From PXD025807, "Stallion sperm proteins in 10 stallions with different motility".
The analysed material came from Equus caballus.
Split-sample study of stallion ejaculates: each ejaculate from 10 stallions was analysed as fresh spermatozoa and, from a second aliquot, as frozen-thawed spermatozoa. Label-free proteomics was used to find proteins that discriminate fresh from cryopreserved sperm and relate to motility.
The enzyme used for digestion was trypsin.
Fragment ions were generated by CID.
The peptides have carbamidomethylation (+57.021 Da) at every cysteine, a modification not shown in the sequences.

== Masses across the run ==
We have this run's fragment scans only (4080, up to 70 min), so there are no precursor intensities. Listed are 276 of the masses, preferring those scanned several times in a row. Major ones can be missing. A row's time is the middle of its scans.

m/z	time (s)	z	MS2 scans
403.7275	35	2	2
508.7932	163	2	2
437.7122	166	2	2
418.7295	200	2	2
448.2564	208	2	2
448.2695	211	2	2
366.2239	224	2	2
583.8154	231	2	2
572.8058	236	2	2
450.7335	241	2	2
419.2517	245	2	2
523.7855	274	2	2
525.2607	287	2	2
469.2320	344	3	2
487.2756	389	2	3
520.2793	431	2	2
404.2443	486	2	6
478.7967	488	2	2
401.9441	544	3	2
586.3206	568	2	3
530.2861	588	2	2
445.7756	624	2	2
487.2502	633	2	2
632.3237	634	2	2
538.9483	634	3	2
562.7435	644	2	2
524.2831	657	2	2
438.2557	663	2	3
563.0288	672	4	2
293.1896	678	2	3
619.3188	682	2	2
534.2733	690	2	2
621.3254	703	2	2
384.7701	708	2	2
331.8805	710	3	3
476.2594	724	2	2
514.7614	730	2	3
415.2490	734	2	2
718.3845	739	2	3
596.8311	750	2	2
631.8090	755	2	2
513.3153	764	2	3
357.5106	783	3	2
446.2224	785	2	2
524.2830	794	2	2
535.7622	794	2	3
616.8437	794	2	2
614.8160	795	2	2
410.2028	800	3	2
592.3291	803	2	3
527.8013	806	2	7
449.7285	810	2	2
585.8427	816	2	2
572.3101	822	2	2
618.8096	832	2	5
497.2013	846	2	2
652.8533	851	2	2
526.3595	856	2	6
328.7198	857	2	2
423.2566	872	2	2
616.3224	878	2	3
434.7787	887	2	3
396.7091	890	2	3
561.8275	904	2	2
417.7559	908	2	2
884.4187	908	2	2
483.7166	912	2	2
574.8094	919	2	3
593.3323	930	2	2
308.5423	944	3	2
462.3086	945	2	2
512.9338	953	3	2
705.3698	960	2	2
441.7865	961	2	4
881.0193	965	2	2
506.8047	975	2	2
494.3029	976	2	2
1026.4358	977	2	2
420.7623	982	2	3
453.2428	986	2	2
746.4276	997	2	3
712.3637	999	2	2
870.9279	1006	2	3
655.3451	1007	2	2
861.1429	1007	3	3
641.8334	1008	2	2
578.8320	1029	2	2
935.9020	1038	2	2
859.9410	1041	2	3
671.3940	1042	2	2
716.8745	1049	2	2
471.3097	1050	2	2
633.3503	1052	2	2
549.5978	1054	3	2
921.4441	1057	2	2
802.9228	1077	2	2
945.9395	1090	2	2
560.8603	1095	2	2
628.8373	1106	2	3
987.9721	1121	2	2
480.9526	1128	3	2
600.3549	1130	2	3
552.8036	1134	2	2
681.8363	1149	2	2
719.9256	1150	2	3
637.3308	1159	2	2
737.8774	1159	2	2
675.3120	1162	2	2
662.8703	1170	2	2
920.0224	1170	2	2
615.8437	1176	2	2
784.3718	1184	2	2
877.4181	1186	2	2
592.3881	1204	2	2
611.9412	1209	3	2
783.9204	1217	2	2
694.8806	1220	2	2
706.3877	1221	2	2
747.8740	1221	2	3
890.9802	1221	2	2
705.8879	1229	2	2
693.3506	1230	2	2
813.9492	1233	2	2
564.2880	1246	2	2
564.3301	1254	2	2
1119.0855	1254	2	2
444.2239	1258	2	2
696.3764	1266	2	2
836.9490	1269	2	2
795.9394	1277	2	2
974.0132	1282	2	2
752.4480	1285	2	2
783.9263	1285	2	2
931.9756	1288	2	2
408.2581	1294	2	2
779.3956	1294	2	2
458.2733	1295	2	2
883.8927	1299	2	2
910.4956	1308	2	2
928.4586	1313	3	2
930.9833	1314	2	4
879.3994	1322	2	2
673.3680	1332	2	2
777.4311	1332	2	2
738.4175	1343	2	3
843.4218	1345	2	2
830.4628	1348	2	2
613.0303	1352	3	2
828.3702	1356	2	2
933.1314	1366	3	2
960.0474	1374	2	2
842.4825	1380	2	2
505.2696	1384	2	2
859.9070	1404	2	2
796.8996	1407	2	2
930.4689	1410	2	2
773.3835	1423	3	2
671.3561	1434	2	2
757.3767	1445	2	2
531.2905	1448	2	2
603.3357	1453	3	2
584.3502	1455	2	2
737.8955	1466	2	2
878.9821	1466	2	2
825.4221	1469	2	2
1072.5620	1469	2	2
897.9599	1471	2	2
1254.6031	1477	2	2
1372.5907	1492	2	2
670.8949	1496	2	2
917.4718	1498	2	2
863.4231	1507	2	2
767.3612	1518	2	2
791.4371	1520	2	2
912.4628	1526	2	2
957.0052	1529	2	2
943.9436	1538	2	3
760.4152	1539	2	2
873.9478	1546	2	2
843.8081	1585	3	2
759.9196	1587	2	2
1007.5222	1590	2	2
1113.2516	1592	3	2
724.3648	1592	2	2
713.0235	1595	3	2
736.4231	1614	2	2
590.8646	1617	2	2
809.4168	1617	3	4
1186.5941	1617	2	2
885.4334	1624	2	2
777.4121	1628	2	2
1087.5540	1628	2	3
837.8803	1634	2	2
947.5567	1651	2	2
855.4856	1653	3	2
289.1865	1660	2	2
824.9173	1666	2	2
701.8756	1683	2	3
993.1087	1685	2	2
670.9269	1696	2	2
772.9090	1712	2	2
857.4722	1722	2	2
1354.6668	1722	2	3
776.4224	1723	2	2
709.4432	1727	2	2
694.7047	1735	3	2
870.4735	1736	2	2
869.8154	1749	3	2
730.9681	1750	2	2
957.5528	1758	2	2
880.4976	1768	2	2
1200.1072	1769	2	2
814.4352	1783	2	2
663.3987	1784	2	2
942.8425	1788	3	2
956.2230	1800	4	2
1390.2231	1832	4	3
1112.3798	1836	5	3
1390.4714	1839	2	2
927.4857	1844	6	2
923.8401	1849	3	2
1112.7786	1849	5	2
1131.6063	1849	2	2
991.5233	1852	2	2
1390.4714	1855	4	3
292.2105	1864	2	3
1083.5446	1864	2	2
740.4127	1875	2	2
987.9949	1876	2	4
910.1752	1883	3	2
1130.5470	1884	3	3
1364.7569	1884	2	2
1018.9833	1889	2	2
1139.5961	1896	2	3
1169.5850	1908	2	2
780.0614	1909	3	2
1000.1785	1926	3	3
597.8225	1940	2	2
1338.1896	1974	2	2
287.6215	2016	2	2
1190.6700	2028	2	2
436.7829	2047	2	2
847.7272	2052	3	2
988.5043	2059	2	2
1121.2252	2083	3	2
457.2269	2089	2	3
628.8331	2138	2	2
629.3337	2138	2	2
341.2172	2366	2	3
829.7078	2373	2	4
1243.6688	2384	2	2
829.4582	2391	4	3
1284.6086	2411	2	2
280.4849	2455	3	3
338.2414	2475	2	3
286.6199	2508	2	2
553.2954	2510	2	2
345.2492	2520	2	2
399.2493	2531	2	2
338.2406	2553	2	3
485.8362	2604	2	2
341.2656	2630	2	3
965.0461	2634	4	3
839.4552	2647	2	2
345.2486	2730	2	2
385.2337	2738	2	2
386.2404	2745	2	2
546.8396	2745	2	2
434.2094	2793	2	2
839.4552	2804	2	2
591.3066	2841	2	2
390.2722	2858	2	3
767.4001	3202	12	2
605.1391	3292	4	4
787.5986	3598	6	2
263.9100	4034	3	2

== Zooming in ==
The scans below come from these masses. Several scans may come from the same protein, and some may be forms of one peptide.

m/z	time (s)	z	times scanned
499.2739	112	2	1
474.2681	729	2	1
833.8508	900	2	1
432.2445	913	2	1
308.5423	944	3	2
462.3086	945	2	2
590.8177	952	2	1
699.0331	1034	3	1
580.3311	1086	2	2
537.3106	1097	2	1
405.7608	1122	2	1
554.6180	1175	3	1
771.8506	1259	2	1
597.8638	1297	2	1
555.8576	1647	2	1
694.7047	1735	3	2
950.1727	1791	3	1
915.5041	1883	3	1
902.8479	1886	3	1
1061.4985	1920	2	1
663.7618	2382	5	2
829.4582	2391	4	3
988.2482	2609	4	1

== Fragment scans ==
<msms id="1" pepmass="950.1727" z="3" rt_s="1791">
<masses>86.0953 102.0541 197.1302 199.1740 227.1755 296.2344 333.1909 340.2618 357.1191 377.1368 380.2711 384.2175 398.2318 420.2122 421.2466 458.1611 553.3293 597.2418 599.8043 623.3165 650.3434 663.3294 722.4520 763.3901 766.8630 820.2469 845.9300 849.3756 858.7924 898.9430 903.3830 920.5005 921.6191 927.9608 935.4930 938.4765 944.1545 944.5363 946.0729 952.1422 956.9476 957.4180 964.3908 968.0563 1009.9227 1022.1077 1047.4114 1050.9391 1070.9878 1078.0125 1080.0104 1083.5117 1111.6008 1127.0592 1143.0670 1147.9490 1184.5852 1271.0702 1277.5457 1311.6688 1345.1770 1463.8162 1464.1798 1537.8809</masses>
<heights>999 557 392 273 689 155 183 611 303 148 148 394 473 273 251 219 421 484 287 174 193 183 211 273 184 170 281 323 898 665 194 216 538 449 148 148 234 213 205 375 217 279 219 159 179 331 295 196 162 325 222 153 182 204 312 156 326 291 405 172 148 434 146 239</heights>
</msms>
Likeliest peptide: LLLLLQDKDKEVEELLQEIQCEK + a sodium ion in place of a proton (+21.982 Da) (site open), very weak
Protein: Outer dense fiber protein 2 (ODF2, A0A3Q2H439), if the peptide is right
Interpreted peaks: imm L/I (86.0953), imm E (102.0541), b2 (227.1755), b3 (340.2618), y14 2+ (898.9430), y17 2+ (1078.0125), y21 2+ (1311.6688), b13 (1537.8809)

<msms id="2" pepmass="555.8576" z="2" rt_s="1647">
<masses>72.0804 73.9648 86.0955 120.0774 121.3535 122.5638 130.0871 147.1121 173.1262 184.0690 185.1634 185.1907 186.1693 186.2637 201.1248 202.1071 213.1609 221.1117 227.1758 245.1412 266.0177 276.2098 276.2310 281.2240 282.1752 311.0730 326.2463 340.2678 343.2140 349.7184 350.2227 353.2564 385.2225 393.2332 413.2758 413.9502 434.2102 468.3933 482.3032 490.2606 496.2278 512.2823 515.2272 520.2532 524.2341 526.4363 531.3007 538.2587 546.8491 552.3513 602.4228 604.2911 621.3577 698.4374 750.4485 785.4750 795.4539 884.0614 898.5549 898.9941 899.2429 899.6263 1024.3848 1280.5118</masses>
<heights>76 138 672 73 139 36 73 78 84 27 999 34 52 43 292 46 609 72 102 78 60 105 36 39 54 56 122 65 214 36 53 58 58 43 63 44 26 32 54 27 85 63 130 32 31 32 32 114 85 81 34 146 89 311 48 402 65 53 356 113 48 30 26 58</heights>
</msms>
Likeliest peptide: VLISPLDIIK, strong
Protein: Solute carrier family 25 member 19 (SLC25A19, A0A3Q2LF99)
Interpreted peaks: imm V (72.0804), imm L/I (86.0955), y1-NH3 (130.0871), y1 (147.1121), int. IS-CO (173.1262), a2 (185.1634), int. IS (201.1248), b2 (213.1609), int. LI (227.1758), b3 (326.2463), b4 (413.2758), parent-H2O 2+ (546.8491), y6 (698.4374), y7 (785.4750), y8 (898.5549)

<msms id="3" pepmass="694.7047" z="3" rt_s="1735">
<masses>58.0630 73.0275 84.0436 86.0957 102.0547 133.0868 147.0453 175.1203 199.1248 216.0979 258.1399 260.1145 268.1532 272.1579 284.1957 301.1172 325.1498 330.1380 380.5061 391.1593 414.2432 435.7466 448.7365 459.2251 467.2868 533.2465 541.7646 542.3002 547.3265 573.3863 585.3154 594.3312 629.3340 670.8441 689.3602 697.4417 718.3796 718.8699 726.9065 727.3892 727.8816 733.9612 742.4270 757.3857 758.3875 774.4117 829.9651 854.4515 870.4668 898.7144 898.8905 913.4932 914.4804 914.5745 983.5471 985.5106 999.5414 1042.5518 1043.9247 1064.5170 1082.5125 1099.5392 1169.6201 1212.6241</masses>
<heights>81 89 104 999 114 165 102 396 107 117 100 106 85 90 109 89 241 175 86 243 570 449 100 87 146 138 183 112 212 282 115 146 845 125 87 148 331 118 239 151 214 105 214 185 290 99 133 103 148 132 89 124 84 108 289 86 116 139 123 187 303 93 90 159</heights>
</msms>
Likeliest peptide: HTLLEYLLGEGNLSQPAAR, very strong
Protein: L-amino-acid oxidase (IL4I1, A0A5F5PJ15)
Interpreted peaks: imm E-H2O (84.0436), imm L/I (86.0957), imm E (102.0547), y1 (175.1203), int. SQ (216.0979), int. LLG (284.1957), y4 (414.2432), b7 2+ (435.7466), y9-NH3 2+ (448.7365), y11-NH3 2+ (541.7646), y5 (542.3002), b10 2+ (585.3154), b5 (594.3312), y6 (629.3340), b12 2+ (670.8441), b13-H2O 2+ (718.3796), b13-NH3 2+ (718.8699), b13 2+ (727.3892), y7 (742.4270), b6 (757.3857), b7 (870.4668), y9 (913.4932), b8 (983.5471), y11-NH3 (1082.5125), y11 (1099.5392), b10 (1169.6201), y12 (1212.6241)

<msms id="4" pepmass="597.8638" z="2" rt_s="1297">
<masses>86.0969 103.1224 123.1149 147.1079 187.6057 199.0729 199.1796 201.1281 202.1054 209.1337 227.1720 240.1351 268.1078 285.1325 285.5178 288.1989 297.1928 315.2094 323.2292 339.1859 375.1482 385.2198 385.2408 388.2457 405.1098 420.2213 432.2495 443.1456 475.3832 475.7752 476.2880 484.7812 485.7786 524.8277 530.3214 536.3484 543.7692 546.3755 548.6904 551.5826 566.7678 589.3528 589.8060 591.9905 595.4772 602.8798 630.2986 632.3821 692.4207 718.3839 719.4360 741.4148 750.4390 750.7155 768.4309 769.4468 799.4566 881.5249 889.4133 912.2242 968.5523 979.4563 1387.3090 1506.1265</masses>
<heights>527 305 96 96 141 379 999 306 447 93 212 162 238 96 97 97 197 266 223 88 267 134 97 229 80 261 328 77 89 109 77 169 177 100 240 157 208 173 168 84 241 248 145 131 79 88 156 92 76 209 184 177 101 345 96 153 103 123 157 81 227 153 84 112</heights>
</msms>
Likeliest peptide: LISLHTLELR, very strong
Protein: Leucine-rich repeat-containing protein 23 (LRRC23, A0A9L0S8V8)
Interpreted peaks: imm L/I (86.0969), a2 (199.1796), b2 (227.1720), y2 (288.1989), y7-H2O 2+ (432.2495), y8-H2O 2+ (475.7752), y8 2+ (484.7812), y4 (530.3214), parent-NH3 2+ (589.3528), y6-H2O (750.4390), y6 (768.4309), y7 (881.5249), y8 (968.5523)

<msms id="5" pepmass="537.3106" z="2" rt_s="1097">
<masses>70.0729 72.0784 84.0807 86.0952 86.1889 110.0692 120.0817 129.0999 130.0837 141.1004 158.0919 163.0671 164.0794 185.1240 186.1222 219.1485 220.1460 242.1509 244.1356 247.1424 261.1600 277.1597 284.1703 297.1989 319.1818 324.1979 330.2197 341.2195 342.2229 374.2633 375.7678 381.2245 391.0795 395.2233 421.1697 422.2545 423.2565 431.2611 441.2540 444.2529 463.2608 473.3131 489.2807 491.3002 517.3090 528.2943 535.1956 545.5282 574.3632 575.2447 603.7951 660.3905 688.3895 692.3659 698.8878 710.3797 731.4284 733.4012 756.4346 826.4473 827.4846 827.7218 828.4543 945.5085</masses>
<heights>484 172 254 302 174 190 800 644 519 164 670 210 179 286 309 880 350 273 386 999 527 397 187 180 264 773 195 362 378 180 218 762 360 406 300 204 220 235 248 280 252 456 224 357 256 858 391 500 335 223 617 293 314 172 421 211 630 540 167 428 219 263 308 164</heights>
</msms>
Likeliest peptide: KGVGFPFPPK, strong
Protein: Spermatogenesis associated 19 (SPATA19, F6QRU6)
Interpreted peaks: imm V (72.0784), imm K-NH3 (84.0807), imm F (120.0817), y1-NH3 (130.0837), b2 (186.1222), b4-H2O (324.1979), y3 (341.2195), y7 2+ (395.2233), b5 (489.2807), b7 (733.4012), y9 (945.5085)

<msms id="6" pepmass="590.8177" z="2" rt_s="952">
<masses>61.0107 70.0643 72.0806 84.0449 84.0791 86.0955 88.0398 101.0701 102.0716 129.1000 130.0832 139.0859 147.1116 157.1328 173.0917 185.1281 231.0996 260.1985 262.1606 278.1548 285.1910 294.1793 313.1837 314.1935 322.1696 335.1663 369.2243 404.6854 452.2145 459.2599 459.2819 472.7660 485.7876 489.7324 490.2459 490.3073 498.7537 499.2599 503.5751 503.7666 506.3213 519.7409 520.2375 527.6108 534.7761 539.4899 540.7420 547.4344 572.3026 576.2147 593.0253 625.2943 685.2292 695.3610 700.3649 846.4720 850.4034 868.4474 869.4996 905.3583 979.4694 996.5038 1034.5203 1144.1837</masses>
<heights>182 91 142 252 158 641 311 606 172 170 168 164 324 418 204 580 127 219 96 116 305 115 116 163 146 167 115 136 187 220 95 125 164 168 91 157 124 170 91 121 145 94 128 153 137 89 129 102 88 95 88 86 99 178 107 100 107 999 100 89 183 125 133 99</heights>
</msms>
Likeliest peptide: ALQPAAGEAPQK, strong
Protein: PML-RARA-regulated adapter molecule 1 (PRAM1, A0A5F5Q310)
Interpreted peaks: imm P (70.0643), imm E-H2O (84.0449), imm K-NH3 (84.0791), imm L/I (86.0955), imm Q (101.0701), y1-H2O (129.1000), y1-NH3 (130.0832), y1 (147.1116), a2 (157.1328), b2 (185.1281), a3 (285.1910), b3 (313.1837), y10-NH3 2+ (490.2459), y10 2+ (498.7537), y5 (572.3026), y7 (700.3649), y9 (868.4474), y10-NH3 (979.4694), y10 (996.5038), b11 (1034.5203)

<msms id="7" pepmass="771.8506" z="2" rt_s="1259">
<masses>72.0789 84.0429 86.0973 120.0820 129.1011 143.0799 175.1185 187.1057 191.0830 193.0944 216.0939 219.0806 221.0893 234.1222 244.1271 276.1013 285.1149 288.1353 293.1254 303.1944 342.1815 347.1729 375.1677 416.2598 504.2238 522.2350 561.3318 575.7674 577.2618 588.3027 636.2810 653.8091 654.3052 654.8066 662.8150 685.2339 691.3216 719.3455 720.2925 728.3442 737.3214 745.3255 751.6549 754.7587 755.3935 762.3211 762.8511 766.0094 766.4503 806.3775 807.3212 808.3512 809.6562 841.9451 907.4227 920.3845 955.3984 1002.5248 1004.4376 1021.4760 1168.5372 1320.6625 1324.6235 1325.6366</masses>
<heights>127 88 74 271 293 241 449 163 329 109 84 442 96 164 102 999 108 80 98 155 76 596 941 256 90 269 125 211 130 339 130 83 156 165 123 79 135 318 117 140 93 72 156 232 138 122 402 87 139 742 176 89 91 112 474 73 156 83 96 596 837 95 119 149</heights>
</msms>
Likeliest peptide: SMGVFNTSMGDLQR, very strong
Protein: Golgi associated RAB2B interactor family member 3 (GARIN3, A0A9L0SY79)
Interpreted peaks: imm V (72.0789), imm Q-NH3 (84.0429), imm L/I (86.0973), imm F (120.0820), y1 (175.1185), a2 (191.0830), b2 (219.0806), b3 (276.1013), int. MGV (288.1353), a4 (347.1729), b4 (375.1677), y3 (416.2598), b5-H2O (504.2238), b5 (522.2350), y10-H2O 2+ (575.7674), y5 (588.3027), b6 (636.2810), y12-H2O 2+ (653.8091), y12-NH3 2+ (654.3052), y12-NH3 2+ 13C (654.8066), y12 2+ (662.8150), y6 (719.3455), b7-NH3 (720.2925), y13 2+ (728.3442), b7 (737.3214), parent-H2O 2+ (762.8511), y7 (806.3775), b8-NH3 (807.3212), y8 (907.4227), b9 (955.3984), y9-NH3 (1004.4376), y9 (1021.4760), y10 (1168.5372), y12 (1324.6235), y12 13C (1325.6366)

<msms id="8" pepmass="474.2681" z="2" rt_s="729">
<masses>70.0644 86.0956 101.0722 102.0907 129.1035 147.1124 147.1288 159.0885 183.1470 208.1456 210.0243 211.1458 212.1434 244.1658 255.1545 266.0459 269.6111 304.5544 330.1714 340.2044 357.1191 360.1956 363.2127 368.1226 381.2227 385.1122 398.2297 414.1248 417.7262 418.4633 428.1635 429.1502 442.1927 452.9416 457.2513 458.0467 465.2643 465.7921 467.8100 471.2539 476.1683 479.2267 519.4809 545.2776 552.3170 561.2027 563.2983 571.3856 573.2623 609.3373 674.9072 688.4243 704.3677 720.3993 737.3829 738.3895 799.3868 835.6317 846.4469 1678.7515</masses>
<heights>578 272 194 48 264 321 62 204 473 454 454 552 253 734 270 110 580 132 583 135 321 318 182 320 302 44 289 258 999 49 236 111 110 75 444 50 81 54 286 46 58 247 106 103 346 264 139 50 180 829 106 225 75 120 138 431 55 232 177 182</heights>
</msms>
Likeliest peptide: LPQLDHPK, very strong
Protein: Ciliary microtubule inner protein 2A (CIMIP2A, F6ZE89)
Interpreted peaks: imm P (70.0644), imm L/I (86.0956), imm Q (101.0722), y1-H2O (129.1035), y1 (147.1124), a2 (183.1470), b2 (211.1458), y2 (244.1658), y6-H2O 2+ (360.1956), y3-H2O (363.2127), y3 (381.2227), y7 2+ (417.7262), parent-H2O 2+ (465.2643), y4-NH3 (479.2267), y5 (609.3373), b6 (704.3677), y6 (737.3829)

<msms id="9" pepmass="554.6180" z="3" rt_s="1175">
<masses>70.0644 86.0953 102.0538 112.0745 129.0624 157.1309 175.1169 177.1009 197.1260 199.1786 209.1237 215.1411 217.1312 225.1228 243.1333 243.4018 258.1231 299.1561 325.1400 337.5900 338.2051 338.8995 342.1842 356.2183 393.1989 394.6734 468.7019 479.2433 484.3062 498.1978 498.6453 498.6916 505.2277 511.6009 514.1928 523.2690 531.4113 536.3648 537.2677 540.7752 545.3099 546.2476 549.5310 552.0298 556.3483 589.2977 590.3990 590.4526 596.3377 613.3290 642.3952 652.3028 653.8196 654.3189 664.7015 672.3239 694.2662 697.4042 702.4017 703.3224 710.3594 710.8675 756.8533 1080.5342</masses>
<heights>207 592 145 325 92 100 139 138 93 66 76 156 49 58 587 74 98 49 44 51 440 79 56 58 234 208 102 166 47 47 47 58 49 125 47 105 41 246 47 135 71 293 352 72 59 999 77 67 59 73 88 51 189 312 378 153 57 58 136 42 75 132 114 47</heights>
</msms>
Likeliest peptide: ELLEPFSSEEAVRR, strong
Protein: L-lactate dehydrogenase (LDHAL6B, A0A9L0SXS2)
Interpreted peaks: imm P (70.0644), imm L/I (86.0953), a1 (102.0538), y1 (175.1169), a2 (215.1411), b2-H2O (225.1228), b2 (243.1333), b3-H2O (338.2051), b3 (356.2183), y13 3+ (511.6009), y9 2+ (540.7752), y10 2+ (589.2977), y5-NH3 (613.3290), y11 2+ (653.8196), y12 2+ (710.3594), y9 (1080.5342)

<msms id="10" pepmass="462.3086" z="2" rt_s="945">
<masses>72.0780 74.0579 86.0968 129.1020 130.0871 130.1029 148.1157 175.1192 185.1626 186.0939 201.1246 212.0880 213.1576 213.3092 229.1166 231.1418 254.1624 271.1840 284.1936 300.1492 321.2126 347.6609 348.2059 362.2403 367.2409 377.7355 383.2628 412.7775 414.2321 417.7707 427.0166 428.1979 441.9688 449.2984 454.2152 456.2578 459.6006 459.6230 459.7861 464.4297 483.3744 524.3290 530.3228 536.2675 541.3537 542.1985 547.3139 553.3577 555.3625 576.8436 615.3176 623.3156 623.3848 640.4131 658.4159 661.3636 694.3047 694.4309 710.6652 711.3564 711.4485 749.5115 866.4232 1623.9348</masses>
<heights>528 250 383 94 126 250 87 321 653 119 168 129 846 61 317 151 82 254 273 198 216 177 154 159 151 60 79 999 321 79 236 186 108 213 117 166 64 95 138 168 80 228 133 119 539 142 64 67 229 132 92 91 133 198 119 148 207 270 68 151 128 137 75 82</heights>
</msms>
Likeliest peptide: VLAVPLRR, strong
Protein: H1.7 linker histone, pseudo (A0A9L0T5M4)
Interpreted peaks: imm V (72.0780), imm L/I (86.0968), y1 (175.1192), a2 (185.1626), b2 (213.1576), y4 2+ (271.1840), b3 (284.1936), int. PLR (367.2409), b4 (383.2628), y7 2+ (412.7775), y4-NH3 (524.3290), y4 (541.3537), y5-NH3 (623.3848), y5 (640.4131), y6-NH3 (694.4309), y6 (711.4485), b7 (749.5115)

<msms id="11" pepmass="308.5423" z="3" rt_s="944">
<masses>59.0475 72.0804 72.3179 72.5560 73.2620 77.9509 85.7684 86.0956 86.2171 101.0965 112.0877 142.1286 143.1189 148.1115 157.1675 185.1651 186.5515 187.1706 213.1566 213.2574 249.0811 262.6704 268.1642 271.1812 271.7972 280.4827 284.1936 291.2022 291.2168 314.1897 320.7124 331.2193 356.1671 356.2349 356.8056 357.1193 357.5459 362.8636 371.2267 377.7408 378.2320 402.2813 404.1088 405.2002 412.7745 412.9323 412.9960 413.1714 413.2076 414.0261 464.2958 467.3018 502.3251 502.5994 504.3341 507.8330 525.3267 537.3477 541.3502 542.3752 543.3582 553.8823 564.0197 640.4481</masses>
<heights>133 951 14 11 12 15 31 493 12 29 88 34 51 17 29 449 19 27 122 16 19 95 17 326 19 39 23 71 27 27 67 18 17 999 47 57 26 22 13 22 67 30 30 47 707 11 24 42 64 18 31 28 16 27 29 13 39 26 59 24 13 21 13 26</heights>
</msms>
Same neutral mass as scan 10, at another charge and at about the same time. The peaks in common include that scan's b2, b3, y4, y4 2+ and y7 2+.
Likeliest peptide: VLAVPLRR, very strong
Protein: H1.7 linker histone, pseudo (A0A9L0T5M4)
Interpreted peaks: imm V (72.0804), imm L/I (86.0956), a2 (185.1651), b2 (213.1566), y4-NH3 2+ (262.6704), int. AVP (268.1642), y4 2+ (271.1812), b3 (284.1936), y2-NH3 (314.1897), y5 2+ (320.7124), y2 (331.2193), y6 2+ (356.2349), y7 2+ (412.7745), y4 (541.3502)

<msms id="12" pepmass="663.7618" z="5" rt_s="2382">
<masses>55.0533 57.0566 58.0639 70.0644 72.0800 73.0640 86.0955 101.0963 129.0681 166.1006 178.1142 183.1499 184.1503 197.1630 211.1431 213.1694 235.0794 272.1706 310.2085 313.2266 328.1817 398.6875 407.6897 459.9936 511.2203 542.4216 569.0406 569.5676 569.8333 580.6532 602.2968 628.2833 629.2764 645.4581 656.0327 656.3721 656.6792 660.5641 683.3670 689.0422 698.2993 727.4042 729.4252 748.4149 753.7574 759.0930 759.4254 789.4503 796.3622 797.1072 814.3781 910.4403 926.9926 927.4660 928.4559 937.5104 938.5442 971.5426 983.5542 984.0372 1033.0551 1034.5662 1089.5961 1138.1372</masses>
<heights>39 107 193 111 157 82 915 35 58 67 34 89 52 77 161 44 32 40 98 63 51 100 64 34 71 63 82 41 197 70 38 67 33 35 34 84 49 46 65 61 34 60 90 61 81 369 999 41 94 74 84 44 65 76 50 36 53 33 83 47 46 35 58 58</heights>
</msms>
Likeliest peptide: NHYGGVVSLIPIVLDLMKEWIAHSEKLPR, strong
Protein: Sperm acrosome associated 9 (SPACA9, A0A5F5Q2M0)
Interpreted peaks: imm P (70.0644), imm V (72.0800), imm L/I (86.0955), int. IP-CO (183.1499), int. IP (211.1431), b2-NH3 (235.0794), y2 (272.1706), b8-H2O 2+ (398.6875), b8 2+ (407.6897), b6 (628.2833), y16 3+ (656.0327), y11 2+ (683.3670), y17 3+ (689.0422), y6 (729.4252), y19 3+ (759.0930), b15 2+ (789.4503), b8-H2O (796.3622), b8 (814.3781), b9-NH3 (910.4403), y15 2+ (926.9926), b9 (927.4660), y8 (937.5104), y17 2+ (1033.0551), y18 2+ (1089.5961), y19 2+ (1138.1372)

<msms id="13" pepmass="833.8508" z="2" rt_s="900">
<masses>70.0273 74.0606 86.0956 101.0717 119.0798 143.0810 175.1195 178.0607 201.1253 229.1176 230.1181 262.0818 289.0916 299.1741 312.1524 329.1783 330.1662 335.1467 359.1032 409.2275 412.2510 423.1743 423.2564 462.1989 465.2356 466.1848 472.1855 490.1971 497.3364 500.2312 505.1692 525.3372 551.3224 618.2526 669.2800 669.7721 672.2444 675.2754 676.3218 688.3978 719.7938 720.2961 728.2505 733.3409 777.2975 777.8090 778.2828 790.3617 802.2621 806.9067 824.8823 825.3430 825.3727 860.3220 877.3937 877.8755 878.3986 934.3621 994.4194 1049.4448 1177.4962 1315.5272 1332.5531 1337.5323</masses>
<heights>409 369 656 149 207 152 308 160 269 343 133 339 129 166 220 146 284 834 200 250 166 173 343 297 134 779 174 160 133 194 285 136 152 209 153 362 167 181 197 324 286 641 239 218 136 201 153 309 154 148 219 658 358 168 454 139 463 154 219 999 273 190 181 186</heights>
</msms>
Likeliest peptide: IDTCQGDSGGPLMCR, very strong
Protein: Acrosin (ACR, F6ZRT9)
Interpreted peaks: imm T (74.0606), imm L/I (86.0956), imm Q (101.0717), y1 (175.1195), a2 (201.1253), b2 (229.1176), b2 13C (230.1181), int. TC (262.0818), b3-H2O (312.1524), b3 (330.1662), y2 (335.1467), a4 (462.1989), y3 (466.1848), b4-H2O (472.1855), b4 (490.1971), int. DTCQ (505.1692), b5 (618.2526), y12 2+ (669.2800), b6 (675.2754), y5 (676.3218), y13 2+ (719.7938), y6 (733.3409), y14 2+ (777.2975), y7 (790.3617), parent-NH3 2+ (825.3430), b8-NH3 (860.3220), y8 (877.3937), y8 13C (878.3986), b9 (934.3621), y10 (1049.4448), y11 (1177.4962), b13-NH3 (1315.5272), b13 (1332.5531), y12 (1337.5323)

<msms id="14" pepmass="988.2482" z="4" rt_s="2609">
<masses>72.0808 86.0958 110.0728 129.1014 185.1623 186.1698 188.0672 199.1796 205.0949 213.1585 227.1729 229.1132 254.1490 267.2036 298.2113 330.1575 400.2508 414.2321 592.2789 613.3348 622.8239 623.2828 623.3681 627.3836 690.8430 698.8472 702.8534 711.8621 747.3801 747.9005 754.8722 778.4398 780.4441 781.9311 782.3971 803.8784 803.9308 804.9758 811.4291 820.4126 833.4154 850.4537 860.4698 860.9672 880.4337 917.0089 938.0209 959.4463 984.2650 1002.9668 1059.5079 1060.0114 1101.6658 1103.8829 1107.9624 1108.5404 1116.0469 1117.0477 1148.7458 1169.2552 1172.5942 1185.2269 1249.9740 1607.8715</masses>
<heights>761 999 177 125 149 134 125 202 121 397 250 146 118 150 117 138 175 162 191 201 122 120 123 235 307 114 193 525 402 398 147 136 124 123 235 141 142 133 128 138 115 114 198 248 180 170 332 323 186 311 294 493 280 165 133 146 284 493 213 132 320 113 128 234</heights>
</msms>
Likeliest peptide: VLVETVHPSMLTDALLLLSCLSQLAHDDGKPMFIW, strong
Protein: Spermatogenesis and centriole associated 1 (SPATC1, A0A9L0TIY4)
Interpreted peaks: imm V (72.0808), imm L/I (86.0958), imm H (110.0728), a2 (185.1623), int. LL-CO (199.1796), y1 (205.0949), b2 (213.1585), int. LL (227.1729), int. ALL (298.2113), y10 2+ (623.2828), b6-H2O (623.3681), b13-H2O 2+ (702.8534), b13 2+ (711.8621), b14 2+ (747.3801), b7 (778.4398), b15 2+ (803.9308), b16 2+ (860.4698), b16 2+ 13C (860.9672), b17 2+ (917.0089), y16 2+ (959.4463), y17 2+ (1002.9668), y18 2+ (1059.5079), y18 2+ 13C (1060.0114), y29 3+ (1103.8829), y19 2+ (1116.0469), y20 2+ (1172.5942)

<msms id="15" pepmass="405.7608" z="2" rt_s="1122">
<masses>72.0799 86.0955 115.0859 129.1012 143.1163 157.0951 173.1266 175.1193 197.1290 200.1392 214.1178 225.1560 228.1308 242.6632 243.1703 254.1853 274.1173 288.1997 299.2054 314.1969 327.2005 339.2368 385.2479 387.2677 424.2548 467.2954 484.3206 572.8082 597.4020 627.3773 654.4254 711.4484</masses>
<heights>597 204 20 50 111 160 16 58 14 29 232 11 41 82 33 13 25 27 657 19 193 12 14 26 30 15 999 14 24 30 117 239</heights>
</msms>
Likeliest peptide: VGGIPVLR, very strong
Protein: Cylicin 1 (CYLC1, A0A9L0TK52)
Interpreted peaks: imm V (72.0799), imm L/I (86.0955), a2 (129.1012), b2 (157.0951), y1 (175.1193), int. PV (197.1290), b3 (214.1178), int. GGI (228.1308), y4 2+ (242.6632), y2 (288.1997), y5 2+ (299.2054), b4 (327.2005), y3 (387.2677), b5 (424.2548), y4-NH3 (467.2954), y4 (484.3206), y5 (597.4020), y6 (654.4254), y7 (711.4484)

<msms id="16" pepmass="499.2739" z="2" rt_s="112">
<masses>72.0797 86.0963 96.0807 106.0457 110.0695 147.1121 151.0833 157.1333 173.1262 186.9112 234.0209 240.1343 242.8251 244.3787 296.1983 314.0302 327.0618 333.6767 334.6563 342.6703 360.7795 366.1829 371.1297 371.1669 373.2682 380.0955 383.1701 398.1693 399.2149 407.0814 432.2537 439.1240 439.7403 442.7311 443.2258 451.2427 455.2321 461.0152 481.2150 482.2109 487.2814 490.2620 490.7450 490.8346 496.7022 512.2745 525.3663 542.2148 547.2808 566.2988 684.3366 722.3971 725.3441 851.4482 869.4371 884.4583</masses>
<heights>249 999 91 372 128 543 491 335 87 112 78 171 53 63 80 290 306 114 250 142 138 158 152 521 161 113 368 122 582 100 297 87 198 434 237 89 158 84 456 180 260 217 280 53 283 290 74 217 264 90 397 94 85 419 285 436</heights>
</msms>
Likeliest peptide: ISIHDREK, very strong
Protein: Golgi associated RAB2B interactor family member 3 (GARIN3, A0A9L0SY79)
Interpreted peaks: imm L/I (86.0963), imm H (110.0695), y1 (147.1121), a2 (173.1262), b3-H2O (296.1983), y5 2+ (342.6703), y6 2+ (399.2149), y3 (432.2537), y7 2+ (442.7311), parent-H2O 2+ (490.2620), y4 (547.2808), b5 (566.2988), y5 (684.3366), b6 (722.3971), b7 (851.4482), y7 (884.4583)

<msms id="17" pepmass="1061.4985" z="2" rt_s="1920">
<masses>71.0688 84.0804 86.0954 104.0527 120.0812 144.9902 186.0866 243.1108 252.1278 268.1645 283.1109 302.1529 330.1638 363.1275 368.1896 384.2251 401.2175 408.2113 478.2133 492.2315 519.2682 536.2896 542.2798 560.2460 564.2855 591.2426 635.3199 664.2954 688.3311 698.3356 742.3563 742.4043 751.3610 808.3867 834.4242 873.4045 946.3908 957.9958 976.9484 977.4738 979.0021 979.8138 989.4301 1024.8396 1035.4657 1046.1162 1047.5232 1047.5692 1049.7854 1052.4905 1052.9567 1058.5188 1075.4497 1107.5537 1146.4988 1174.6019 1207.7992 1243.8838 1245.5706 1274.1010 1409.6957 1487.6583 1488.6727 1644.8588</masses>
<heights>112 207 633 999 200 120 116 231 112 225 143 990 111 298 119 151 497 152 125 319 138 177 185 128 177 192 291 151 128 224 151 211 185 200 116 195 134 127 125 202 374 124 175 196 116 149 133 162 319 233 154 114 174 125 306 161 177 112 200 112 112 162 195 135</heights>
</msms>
Likeliest peptide: GLMVYANQVASDMMFSVMK, very strong
Protein: A-kinase anchoring protein 4 (AKAP4, F6Y5Z4)
Interpreted peaks: imm K-NH3 (84.0804), imm L/I (86.0954), imm M (104.0527), imm F (120.0812), b3 (302.1529), b4 (401.2175), a5 (536.2896), b5 (564.2855), b6 (635.3199), y6 (742.3563), y7 (873.4045), b10 (1047.5232), parent-H2O 2+ (1052.4905), y9 (1075.4497), y10 (1146.4988), y11 (1245.5706), y13 (1487.6583), y13 13C (1488.6727)

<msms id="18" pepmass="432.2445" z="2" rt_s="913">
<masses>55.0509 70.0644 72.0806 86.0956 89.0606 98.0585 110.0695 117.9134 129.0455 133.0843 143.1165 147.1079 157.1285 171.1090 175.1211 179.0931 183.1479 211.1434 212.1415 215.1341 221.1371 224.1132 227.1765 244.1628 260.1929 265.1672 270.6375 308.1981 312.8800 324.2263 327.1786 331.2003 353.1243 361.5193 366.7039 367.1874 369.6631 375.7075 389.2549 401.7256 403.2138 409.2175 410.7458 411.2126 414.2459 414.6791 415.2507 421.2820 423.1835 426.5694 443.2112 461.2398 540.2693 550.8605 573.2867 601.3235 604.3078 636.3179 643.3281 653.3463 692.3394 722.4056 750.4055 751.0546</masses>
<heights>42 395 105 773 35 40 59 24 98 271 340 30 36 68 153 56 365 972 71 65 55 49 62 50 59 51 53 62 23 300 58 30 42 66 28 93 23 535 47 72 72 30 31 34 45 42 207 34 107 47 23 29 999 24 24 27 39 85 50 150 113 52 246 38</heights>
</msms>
Likeliest peptide: LPLPMHR, strong
Protein: Coiled-coil domain containing 105 (CCDC105, A0A3Q2HKU9)
Interpreted peaks: imm P (70.0644), imm L/I (86.0956), imm H (110.0695), y1 (175.1211), a2 (183.1479), b2 (211.1434), y4 2+ (270.6375), int. PLP (308.1981), b3 (324.2263), y5 2+ (327.1786), y6-NH3 2+ (367.1874), y6 2+ (375.7075), b4 (421.2820), y3 (443.2112), y4 (540.2693), y5-NH3 (636.3179), y5 (653.3463), y6 (750.4055)

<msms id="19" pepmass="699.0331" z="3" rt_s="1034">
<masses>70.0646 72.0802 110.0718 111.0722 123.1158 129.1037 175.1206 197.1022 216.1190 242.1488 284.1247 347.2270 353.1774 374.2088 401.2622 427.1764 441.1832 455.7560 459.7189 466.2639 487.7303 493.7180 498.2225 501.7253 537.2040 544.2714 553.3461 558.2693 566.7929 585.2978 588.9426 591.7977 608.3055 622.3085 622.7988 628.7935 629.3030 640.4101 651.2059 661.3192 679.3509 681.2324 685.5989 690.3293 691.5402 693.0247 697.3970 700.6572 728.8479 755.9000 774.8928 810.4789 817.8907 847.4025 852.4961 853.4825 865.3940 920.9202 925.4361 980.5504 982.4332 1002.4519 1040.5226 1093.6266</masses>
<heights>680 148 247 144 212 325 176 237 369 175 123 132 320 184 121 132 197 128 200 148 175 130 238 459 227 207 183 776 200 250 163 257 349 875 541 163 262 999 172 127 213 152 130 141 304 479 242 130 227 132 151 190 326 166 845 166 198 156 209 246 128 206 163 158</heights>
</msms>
Likeliest peptide: RYVQACSHLQPDPVVGLR, strong
Protein: Sperm acrosome developmental regulator (TSC22D4, A0A3Q2GUM4)
Interpreted peaks: imm P (70.0646), imm V (72.0802), imm H (110.0718), y1 (175.1206), int. LQ (242.1488), b8 2+ (501.7253), b9 2+ (558.2693), b10 2+ (622.3085), y6 (640.4101), parent-H2O 3+ (693.0247), y14 2+ (774.8928), b14-NH3 2+ (817.8907), b7-H2O (847.4025), y8 (852.4961), b7 (865.3940), y9 (980.5504), b8 (1002.4519), y10 (1093.6266)

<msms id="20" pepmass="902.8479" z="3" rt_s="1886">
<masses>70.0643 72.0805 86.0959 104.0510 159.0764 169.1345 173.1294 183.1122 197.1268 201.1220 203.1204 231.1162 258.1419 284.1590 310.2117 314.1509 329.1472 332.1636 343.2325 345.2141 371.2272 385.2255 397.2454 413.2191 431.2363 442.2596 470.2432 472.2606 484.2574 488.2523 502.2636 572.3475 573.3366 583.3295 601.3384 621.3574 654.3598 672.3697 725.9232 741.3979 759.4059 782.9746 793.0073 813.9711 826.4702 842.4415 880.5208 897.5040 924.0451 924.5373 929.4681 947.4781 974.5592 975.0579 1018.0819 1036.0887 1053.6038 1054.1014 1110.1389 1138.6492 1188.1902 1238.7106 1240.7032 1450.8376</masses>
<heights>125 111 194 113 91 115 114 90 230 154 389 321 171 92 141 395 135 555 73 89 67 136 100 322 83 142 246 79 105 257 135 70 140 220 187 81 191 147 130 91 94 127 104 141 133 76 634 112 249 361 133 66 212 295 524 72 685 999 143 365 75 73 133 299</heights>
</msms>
Likeliest peptide: MVTVGIASTSPVLPLPDVMLLARPTK, very strong
Protein: Golgi associated RAB2B interactor family member 3 (GARIN3, A0A9L0SY79)
Interpreted peaks: imm P (70.0643), imm V (72.0805), imm L/I (86.0959), imm M (104.0510), int. AS (159.0764), int. PV-CO (169.1345), int. VT-CO (173.1294), int. VT-H2O (183.1122), int. PV (197.1268), int. VT (201.1220), a2 (203.1204), b2 (231.1162), int. TVG (258.1419), int. SPV (284.1590), int. PVL (310.2117), b3-H2O (314.1509), b3 (332.1636), y3 (345.2141), int. TVGI (371.2272), int. SPVL (397.2454), b4-H2O (413.2191), b4 (431.2363), b5-H2O (470.2432), b5 (488.2523), y5 (572.3475), b6-H2O (583.3295), b6 (601.3384), b7-H2O (654.3598), b7 (672.3697), y13 2+ (725.9232), b8-H2O (741.3979), b8 (759.4059), b9-H2O (842.4415), y16 2+ (880.5208), y17 2+ (924.0451), b10-H2O (929.4681), b10 (947.4781), y18 2+ (974.5592), y18 2+ 13C (975.0579), y19 2+ (1018.0819), y20 2+ (1053.6038), y20 2+ 13C (1054.1014), y21 2+ (1110.1389), y22 2+ (1138.6492), y23 2+ (1188.1902), y24 2+ (1238.7106), y11 (1240.7032), y13 (1450.8376)

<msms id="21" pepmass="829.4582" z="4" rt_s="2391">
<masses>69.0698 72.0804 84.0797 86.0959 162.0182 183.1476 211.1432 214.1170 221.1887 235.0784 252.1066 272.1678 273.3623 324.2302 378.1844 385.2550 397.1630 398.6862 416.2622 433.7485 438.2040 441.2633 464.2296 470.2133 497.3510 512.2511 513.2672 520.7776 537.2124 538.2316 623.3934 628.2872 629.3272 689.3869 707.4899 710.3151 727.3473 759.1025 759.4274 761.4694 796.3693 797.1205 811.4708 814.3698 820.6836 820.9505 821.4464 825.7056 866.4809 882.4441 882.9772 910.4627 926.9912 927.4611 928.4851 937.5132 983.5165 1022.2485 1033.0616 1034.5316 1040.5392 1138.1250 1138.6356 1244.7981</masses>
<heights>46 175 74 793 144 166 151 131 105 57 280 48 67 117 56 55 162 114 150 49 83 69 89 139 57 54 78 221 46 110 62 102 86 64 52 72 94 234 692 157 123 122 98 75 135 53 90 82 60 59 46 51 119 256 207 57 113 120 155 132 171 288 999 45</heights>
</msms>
Same neutral mass as scan 12, in a different charge state and at about the same time. Shared peaks include scan 12's b8, b9, y2, y8, y15 2+, y17 2+, y19 2+ and y19 3+.
Likeliest peptide: NHYGGVVSLIPIVLDLMKEWIAHSEKLPR, strong
Protein: Sperm acrosome associated 9 (SPACA9, A0A5F5Q2M0)
Interpreted peaks: imm V (72.0804), imm K-NH3 (84.0797), imm L/I (86.0959), int. IP-CO (183.1476), int. IP (211.1432), int. GGV (214.1170), b2-NH3 (235.0784), b2 (252.1066), y2 (272.1678), y3 (385.2550), b3-H2O (397.1630), b8-H2O 2+ (398.6862), y7 2+ (433.7485), b9 2+ (464.2296), b10 2+ (520.7776), b6 (628.2872), b7-NH3 (710.3151), b7 (727.3473), y19 3+ (759.1025), b8-H2O (796.3693), b8 (814.3698), y7 (866.4809), y15 2+ (926.9912), b9 (927.4611), y8 (937.5132), y16 2+ (983.5165), y17 2+ (1033.0616), b10 (1040.5392), y19 2+ (1138.1250)

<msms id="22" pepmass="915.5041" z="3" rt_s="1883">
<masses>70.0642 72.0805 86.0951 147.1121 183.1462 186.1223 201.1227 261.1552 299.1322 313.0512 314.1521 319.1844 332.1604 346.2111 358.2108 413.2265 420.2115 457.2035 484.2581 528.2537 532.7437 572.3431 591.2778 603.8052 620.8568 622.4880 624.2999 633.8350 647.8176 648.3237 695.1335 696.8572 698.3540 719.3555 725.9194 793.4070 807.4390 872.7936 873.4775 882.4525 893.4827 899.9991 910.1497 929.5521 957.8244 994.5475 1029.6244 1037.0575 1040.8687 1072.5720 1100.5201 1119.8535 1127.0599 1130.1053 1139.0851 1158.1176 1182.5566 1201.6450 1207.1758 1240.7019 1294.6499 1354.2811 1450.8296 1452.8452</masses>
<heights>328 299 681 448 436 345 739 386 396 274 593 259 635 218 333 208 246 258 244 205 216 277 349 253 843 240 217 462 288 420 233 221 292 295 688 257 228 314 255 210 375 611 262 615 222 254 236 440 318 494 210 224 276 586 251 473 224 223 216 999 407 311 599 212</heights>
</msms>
Likeliest peptide: MVTVGIASTSPVLPLPDVM(ox)LLARPTK with a sodium ion in place of a proton (+21.982 Da); the site is not settled, very weak or MVTVGIASTSP(ox)VLPLPDVMLLARPTK + a sodium ion in place of a proton (+21.982 Da) (site open), very weak or MVTVGIASTSPVLP(ox)LPDVMLLARPTK plus a sodium ion in place of a proton (+21.982 Da), site not determined, very weak or MVTVGIASTSPVLPLP(ox)DVMLLARPTK plus a sodium ion in place of a proton (+21.982 Da), site not determined, very weak
The doubt is over which residue is modified.
Protein: Golgi associated RAB2B interactor family member 3 (GARIN3, A0A9L0SY79), if the peptide is right
Interpreted peaks under the best match: imm P (70.0642), imm V (72.0805), imm L/I (86.0951), y1 (147.1121), b3-H2O (314.1521), b3 (332.1604), b4-H2O (413.2265), y5 (572.3431), y19 2+ (1037.0575), y20 2+ (1072.5720), y23 2+ (1207.1758)

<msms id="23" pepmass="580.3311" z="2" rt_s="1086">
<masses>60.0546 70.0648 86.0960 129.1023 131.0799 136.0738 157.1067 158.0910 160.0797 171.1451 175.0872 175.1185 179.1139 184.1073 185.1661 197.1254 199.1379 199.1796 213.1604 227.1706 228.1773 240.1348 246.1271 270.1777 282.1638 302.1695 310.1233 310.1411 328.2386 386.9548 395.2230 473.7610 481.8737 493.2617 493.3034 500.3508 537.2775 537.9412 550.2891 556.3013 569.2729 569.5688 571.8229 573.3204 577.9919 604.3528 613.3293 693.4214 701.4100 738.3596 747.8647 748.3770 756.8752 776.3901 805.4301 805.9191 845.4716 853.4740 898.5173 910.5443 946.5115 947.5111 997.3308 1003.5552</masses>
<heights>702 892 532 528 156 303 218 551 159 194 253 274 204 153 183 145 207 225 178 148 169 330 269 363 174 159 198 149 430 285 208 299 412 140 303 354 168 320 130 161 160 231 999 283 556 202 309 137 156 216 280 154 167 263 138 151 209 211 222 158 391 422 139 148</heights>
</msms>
Likeliest peptide: RISFSPPLSR, strong
Protein: L-amino-acid oxidase (IL4I1, A0A5F5PJ15)
Interpreted peaks: imm P (70.0648), imm L/I (86.0960), y1-H2O (157.1067), y1-NH3 (158.0910), y1 (175.1185), parent-NH3 2+ (571.8229), b5-H2O (573.3204), b8 (898.5173), y9 (1003.5552)

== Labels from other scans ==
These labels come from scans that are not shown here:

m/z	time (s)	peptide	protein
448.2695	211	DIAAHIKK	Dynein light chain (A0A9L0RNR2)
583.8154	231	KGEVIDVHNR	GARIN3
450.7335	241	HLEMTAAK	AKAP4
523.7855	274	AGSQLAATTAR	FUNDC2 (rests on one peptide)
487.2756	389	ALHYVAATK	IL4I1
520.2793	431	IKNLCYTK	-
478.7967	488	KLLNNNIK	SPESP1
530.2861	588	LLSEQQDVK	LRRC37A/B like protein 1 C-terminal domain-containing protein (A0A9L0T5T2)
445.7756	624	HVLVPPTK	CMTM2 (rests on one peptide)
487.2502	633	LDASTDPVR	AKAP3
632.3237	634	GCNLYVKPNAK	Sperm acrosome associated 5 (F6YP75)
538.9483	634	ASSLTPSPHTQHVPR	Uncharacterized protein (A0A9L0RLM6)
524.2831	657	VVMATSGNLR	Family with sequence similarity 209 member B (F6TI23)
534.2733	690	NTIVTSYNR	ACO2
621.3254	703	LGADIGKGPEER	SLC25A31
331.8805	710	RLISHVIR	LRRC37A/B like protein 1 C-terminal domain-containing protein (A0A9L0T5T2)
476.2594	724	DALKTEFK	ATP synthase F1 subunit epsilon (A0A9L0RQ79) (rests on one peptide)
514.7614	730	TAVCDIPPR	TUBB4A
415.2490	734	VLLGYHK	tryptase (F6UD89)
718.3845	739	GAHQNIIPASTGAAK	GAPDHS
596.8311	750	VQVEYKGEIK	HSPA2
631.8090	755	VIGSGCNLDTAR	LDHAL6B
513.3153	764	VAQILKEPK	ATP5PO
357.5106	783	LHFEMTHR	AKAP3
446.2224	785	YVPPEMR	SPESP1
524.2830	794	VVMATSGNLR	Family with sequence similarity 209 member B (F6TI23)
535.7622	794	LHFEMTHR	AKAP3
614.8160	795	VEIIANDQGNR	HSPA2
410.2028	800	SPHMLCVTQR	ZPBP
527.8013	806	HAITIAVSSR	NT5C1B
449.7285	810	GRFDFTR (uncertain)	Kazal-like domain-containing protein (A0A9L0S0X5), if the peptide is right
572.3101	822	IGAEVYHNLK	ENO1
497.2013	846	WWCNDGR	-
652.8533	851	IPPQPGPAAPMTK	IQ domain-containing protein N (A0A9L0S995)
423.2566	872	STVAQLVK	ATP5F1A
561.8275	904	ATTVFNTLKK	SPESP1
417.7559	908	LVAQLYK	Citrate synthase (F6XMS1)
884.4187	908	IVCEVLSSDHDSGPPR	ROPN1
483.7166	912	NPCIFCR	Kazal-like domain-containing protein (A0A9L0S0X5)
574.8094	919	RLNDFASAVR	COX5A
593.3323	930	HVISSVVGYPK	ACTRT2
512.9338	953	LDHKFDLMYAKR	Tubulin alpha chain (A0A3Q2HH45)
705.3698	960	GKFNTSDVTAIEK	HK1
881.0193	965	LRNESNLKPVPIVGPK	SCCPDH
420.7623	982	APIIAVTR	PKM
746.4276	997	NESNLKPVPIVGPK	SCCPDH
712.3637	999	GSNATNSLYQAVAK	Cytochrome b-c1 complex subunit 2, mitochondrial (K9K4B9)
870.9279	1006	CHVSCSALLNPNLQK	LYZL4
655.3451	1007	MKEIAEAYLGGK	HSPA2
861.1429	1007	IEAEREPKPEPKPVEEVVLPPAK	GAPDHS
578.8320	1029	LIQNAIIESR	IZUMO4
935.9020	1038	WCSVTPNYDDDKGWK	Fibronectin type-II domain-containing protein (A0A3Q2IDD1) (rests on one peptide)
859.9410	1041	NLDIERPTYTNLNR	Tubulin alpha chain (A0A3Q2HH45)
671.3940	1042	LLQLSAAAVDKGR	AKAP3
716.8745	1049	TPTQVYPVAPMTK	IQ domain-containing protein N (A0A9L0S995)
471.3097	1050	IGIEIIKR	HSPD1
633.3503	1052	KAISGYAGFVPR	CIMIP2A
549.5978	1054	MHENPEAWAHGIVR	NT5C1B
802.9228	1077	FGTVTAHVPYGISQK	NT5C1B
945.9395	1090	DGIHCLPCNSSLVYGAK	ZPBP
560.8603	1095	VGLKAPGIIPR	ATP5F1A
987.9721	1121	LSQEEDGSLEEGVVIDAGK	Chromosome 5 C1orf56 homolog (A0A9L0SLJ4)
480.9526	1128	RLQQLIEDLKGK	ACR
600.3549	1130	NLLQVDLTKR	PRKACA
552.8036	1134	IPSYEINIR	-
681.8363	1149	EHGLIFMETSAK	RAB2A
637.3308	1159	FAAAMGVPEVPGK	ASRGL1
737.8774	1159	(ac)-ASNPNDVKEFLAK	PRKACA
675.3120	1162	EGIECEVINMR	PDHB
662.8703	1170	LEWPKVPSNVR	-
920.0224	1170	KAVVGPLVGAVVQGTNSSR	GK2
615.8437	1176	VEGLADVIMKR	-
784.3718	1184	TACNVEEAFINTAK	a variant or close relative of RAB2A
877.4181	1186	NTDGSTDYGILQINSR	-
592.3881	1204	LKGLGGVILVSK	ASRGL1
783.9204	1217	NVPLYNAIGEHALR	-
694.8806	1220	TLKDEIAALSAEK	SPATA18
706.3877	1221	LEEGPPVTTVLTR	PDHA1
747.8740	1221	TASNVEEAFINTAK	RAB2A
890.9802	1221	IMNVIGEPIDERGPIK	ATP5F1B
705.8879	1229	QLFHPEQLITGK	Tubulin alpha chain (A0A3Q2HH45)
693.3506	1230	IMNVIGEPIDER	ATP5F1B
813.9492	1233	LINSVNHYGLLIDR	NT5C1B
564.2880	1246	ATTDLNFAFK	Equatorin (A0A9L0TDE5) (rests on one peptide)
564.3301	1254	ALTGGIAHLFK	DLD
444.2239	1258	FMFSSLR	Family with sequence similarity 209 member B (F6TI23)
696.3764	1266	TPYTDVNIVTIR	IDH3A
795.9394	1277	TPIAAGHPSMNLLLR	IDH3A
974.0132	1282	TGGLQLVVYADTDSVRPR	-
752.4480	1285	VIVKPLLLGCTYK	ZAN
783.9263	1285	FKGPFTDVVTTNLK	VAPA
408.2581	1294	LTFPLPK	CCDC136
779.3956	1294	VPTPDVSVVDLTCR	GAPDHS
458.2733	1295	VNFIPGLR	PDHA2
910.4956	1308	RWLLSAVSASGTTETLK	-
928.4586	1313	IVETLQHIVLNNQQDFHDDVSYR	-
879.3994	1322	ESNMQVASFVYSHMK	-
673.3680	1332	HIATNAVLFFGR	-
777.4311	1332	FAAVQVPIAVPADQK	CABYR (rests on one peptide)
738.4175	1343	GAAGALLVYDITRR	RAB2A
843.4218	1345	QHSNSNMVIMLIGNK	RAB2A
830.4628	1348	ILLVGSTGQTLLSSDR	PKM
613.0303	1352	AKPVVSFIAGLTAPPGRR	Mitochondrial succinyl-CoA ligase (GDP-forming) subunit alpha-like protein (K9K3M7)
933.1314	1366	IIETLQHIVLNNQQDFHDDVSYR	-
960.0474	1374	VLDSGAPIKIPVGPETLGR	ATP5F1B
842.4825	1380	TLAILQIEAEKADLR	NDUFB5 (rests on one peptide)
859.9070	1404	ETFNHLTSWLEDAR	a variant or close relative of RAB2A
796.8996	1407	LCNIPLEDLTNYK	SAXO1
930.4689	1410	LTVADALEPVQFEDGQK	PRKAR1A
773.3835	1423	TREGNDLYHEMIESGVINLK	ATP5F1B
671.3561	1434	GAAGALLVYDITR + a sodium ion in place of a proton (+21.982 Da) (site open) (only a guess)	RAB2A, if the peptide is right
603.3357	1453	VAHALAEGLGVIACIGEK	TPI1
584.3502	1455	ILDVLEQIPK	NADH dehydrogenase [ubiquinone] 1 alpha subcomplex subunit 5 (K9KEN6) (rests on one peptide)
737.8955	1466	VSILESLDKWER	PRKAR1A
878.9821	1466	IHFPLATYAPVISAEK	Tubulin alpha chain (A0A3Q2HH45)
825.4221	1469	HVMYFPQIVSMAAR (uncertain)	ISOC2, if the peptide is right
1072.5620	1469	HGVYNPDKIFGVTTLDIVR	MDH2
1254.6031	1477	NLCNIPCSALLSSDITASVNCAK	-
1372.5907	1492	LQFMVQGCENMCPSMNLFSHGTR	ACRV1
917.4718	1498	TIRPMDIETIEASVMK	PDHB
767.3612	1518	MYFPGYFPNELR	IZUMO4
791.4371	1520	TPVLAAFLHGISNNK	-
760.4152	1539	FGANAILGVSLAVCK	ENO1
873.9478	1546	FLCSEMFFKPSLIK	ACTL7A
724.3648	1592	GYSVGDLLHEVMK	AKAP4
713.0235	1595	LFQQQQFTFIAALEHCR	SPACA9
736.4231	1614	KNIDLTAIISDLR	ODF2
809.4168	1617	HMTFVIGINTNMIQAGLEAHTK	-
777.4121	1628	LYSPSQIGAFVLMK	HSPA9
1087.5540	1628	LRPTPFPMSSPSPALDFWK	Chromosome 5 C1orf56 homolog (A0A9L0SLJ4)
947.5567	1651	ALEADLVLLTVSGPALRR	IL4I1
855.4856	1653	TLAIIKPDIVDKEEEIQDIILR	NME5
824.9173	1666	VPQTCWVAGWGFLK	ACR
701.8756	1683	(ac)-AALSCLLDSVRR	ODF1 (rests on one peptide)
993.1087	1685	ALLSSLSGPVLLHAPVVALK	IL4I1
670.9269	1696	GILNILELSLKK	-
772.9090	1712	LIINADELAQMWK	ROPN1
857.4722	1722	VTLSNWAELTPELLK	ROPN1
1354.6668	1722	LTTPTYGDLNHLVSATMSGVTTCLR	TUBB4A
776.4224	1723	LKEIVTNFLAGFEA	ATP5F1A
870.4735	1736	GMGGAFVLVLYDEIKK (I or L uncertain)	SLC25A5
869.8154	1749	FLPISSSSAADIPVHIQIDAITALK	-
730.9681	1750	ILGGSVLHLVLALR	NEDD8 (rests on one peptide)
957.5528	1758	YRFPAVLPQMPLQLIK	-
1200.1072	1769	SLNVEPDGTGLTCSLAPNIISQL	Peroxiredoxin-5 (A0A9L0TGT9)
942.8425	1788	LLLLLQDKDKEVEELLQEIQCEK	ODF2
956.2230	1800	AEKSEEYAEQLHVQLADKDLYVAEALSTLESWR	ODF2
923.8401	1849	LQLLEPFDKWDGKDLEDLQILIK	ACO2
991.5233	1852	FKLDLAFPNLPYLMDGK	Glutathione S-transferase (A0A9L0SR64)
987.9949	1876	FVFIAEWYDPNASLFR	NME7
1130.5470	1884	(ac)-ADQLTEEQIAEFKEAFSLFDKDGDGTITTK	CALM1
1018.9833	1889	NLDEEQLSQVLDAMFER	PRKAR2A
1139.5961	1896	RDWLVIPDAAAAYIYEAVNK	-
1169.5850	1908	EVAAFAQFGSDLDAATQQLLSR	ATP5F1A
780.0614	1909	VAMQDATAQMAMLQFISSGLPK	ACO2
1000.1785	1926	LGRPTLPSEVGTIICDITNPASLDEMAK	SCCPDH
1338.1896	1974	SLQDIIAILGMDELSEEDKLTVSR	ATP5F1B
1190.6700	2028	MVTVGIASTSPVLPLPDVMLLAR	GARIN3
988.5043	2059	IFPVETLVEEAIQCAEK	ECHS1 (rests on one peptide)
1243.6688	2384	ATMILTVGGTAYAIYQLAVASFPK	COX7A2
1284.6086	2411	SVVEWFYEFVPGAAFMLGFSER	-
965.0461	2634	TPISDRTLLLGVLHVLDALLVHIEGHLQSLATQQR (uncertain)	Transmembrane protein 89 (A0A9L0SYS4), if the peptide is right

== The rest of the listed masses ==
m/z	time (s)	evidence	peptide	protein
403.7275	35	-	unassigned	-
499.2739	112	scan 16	ISIHDREK	GARIN3
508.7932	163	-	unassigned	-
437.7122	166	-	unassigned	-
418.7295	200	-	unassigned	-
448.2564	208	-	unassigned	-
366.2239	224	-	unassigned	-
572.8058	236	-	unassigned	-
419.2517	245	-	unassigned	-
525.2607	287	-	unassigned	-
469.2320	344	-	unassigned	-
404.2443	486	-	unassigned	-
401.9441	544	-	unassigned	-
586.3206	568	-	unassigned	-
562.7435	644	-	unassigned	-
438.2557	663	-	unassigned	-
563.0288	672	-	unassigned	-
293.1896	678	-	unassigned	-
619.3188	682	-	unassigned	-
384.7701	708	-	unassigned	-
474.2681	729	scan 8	LPQLDHPK	CIMIP2A
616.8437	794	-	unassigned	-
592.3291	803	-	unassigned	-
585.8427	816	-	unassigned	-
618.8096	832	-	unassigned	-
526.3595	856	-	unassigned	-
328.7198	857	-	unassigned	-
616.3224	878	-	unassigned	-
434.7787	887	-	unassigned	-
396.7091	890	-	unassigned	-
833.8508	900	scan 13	IDTCQGDSGGPLMCR	ACR
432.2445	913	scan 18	LPLPMHR	CCDC105
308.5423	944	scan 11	VLAVPLRR	H1.7 linker histone, pseudo (A0A9L0T5M4)
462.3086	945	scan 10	VLAVPLRR	H1.7 linker histone, pseudo (A0A9L0T5M4)
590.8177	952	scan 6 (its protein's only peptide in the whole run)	ALQPAAGEAPQK	PRAM1 (rests on one peptide)
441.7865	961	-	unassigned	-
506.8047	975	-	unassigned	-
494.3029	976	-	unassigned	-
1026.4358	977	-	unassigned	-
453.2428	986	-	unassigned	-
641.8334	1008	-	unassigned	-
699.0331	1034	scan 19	RYVQACSHLQPDPVVGLR	TSC22D4
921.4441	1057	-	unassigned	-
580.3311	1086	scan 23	RISFSPPLSR	IL4I1
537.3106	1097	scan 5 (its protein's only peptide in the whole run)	KGVGFPFPPK	SPATA19 (rests on one peptide)
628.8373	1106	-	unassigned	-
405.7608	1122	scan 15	VGGIPVLR	CYLC1
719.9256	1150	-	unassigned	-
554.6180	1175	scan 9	ELLEPFSSEEAVRR	LDHAL6B
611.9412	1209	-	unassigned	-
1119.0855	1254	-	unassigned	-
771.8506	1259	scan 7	SMGVFNTSMGDLQR	GARIN3
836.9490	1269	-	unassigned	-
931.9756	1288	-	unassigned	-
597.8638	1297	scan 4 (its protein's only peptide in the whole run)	LISLHTLELR	LRRC23 (rests on one peptide)
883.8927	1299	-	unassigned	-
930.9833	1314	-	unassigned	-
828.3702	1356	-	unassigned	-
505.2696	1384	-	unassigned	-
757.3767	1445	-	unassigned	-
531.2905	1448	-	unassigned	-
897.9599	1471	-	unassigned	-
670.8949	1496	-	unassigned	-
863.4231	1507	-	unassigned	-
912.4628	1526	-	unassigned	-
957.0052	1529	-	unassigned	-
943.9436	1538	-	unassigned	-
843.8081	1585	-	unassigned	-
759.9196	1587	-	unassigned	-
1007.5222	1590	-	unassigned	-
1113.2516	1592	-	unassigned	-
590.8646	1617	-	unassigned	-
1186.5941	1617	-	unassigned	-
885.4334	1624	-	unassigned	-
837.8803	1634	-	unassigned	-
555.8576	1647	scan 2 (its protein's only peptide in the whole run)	VLISPLDIIK	SLC25A19 (rests on one peptide)
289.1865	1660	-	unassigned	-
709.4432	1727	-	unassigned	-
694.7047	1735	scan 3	HTLLEYLLGEGNLSQPAAR	IL4I1
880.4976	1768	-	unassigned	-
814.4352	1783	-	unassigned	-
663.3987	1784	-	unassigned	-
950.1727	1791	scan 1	LLLLLQDKDKEVEELLQEIQCEK plus a sodium ion in place of a proton (+21.982 Da), site not determined (only a guess)	ODF2, if the peptide is right
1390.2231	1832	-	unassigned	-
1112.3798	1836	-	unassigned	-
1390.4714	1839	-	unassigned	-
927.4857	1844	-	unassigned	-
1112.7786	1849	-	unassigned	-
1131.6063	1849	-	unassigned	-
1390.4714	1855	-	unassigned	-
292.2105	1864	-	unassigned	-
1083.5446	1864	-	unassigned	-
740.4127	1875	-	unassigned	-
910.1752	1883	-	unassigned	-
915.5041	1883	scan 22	MVTVGIASTSPVLPLPDVM(ox)LLARPTK and a sodium ion in place of a proton (+21.982 Da), position not fixed by the fragments (only a guess)	GARIN3, if the peptide is right
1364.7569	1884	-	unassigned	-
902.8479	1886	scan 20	MVTVGIASTSPVLPLPDVMLLARPTK	GARIN3
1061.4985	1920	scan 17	GLMVYANQVASDMMFSVMK	AKAP4
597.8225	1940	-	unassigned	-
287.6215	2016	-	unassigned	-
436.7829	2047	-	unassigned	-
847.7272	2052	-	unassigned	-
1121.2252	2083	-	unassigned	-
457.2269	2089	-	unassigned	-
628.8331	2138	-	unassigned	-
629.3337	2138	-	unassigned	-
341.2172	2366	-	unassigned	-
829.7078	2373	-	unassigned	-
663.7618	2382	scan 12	NHYGGVVSLIPIVLDLMKEWIAHSEKLPR	SPACA9
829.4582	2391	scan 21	NHYGGVVSLIPIVLDLMKEWIAHSEKLPR	SPACA9
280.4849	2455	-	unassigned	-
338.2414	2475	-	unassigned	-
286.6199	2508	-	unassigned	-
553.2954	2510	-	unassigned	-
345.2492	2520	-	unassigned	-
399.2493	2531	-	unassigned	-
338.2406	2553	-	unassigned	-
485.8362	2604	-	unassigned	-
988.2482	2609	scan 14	VLVETVHPSMLTDALLLLSCLSQLAHDDGKPMFIW	SPATC1
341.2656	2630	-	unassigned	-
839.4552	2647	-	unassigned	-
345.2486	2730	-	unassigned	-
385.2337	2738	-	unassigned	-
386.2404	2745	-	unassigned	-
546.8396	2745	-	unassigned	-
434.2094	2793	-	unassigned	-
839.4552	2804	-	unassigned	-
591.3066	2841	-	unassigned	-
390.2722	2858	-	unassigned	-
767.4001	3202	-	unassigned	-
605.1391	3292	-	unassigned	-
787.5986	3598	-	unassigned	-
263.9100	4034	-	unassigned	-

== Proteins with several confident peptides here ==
- Scans 3 and 23: 2 peptides of L-amino-acid oxidase (IL4I1, A0A5F5PJ15). These scans cover residues 231-249 and 351-360 of its 581 residues.
- Scans 7, 16 and 20: 3 peptides of Golgi associated RAB2B interactor family member 3 (GARIN3, A0A9L0SY79). These scans cover residues 71-84, 123-148 and 184-191 of its 641 residues. Scan 22 may belong here too.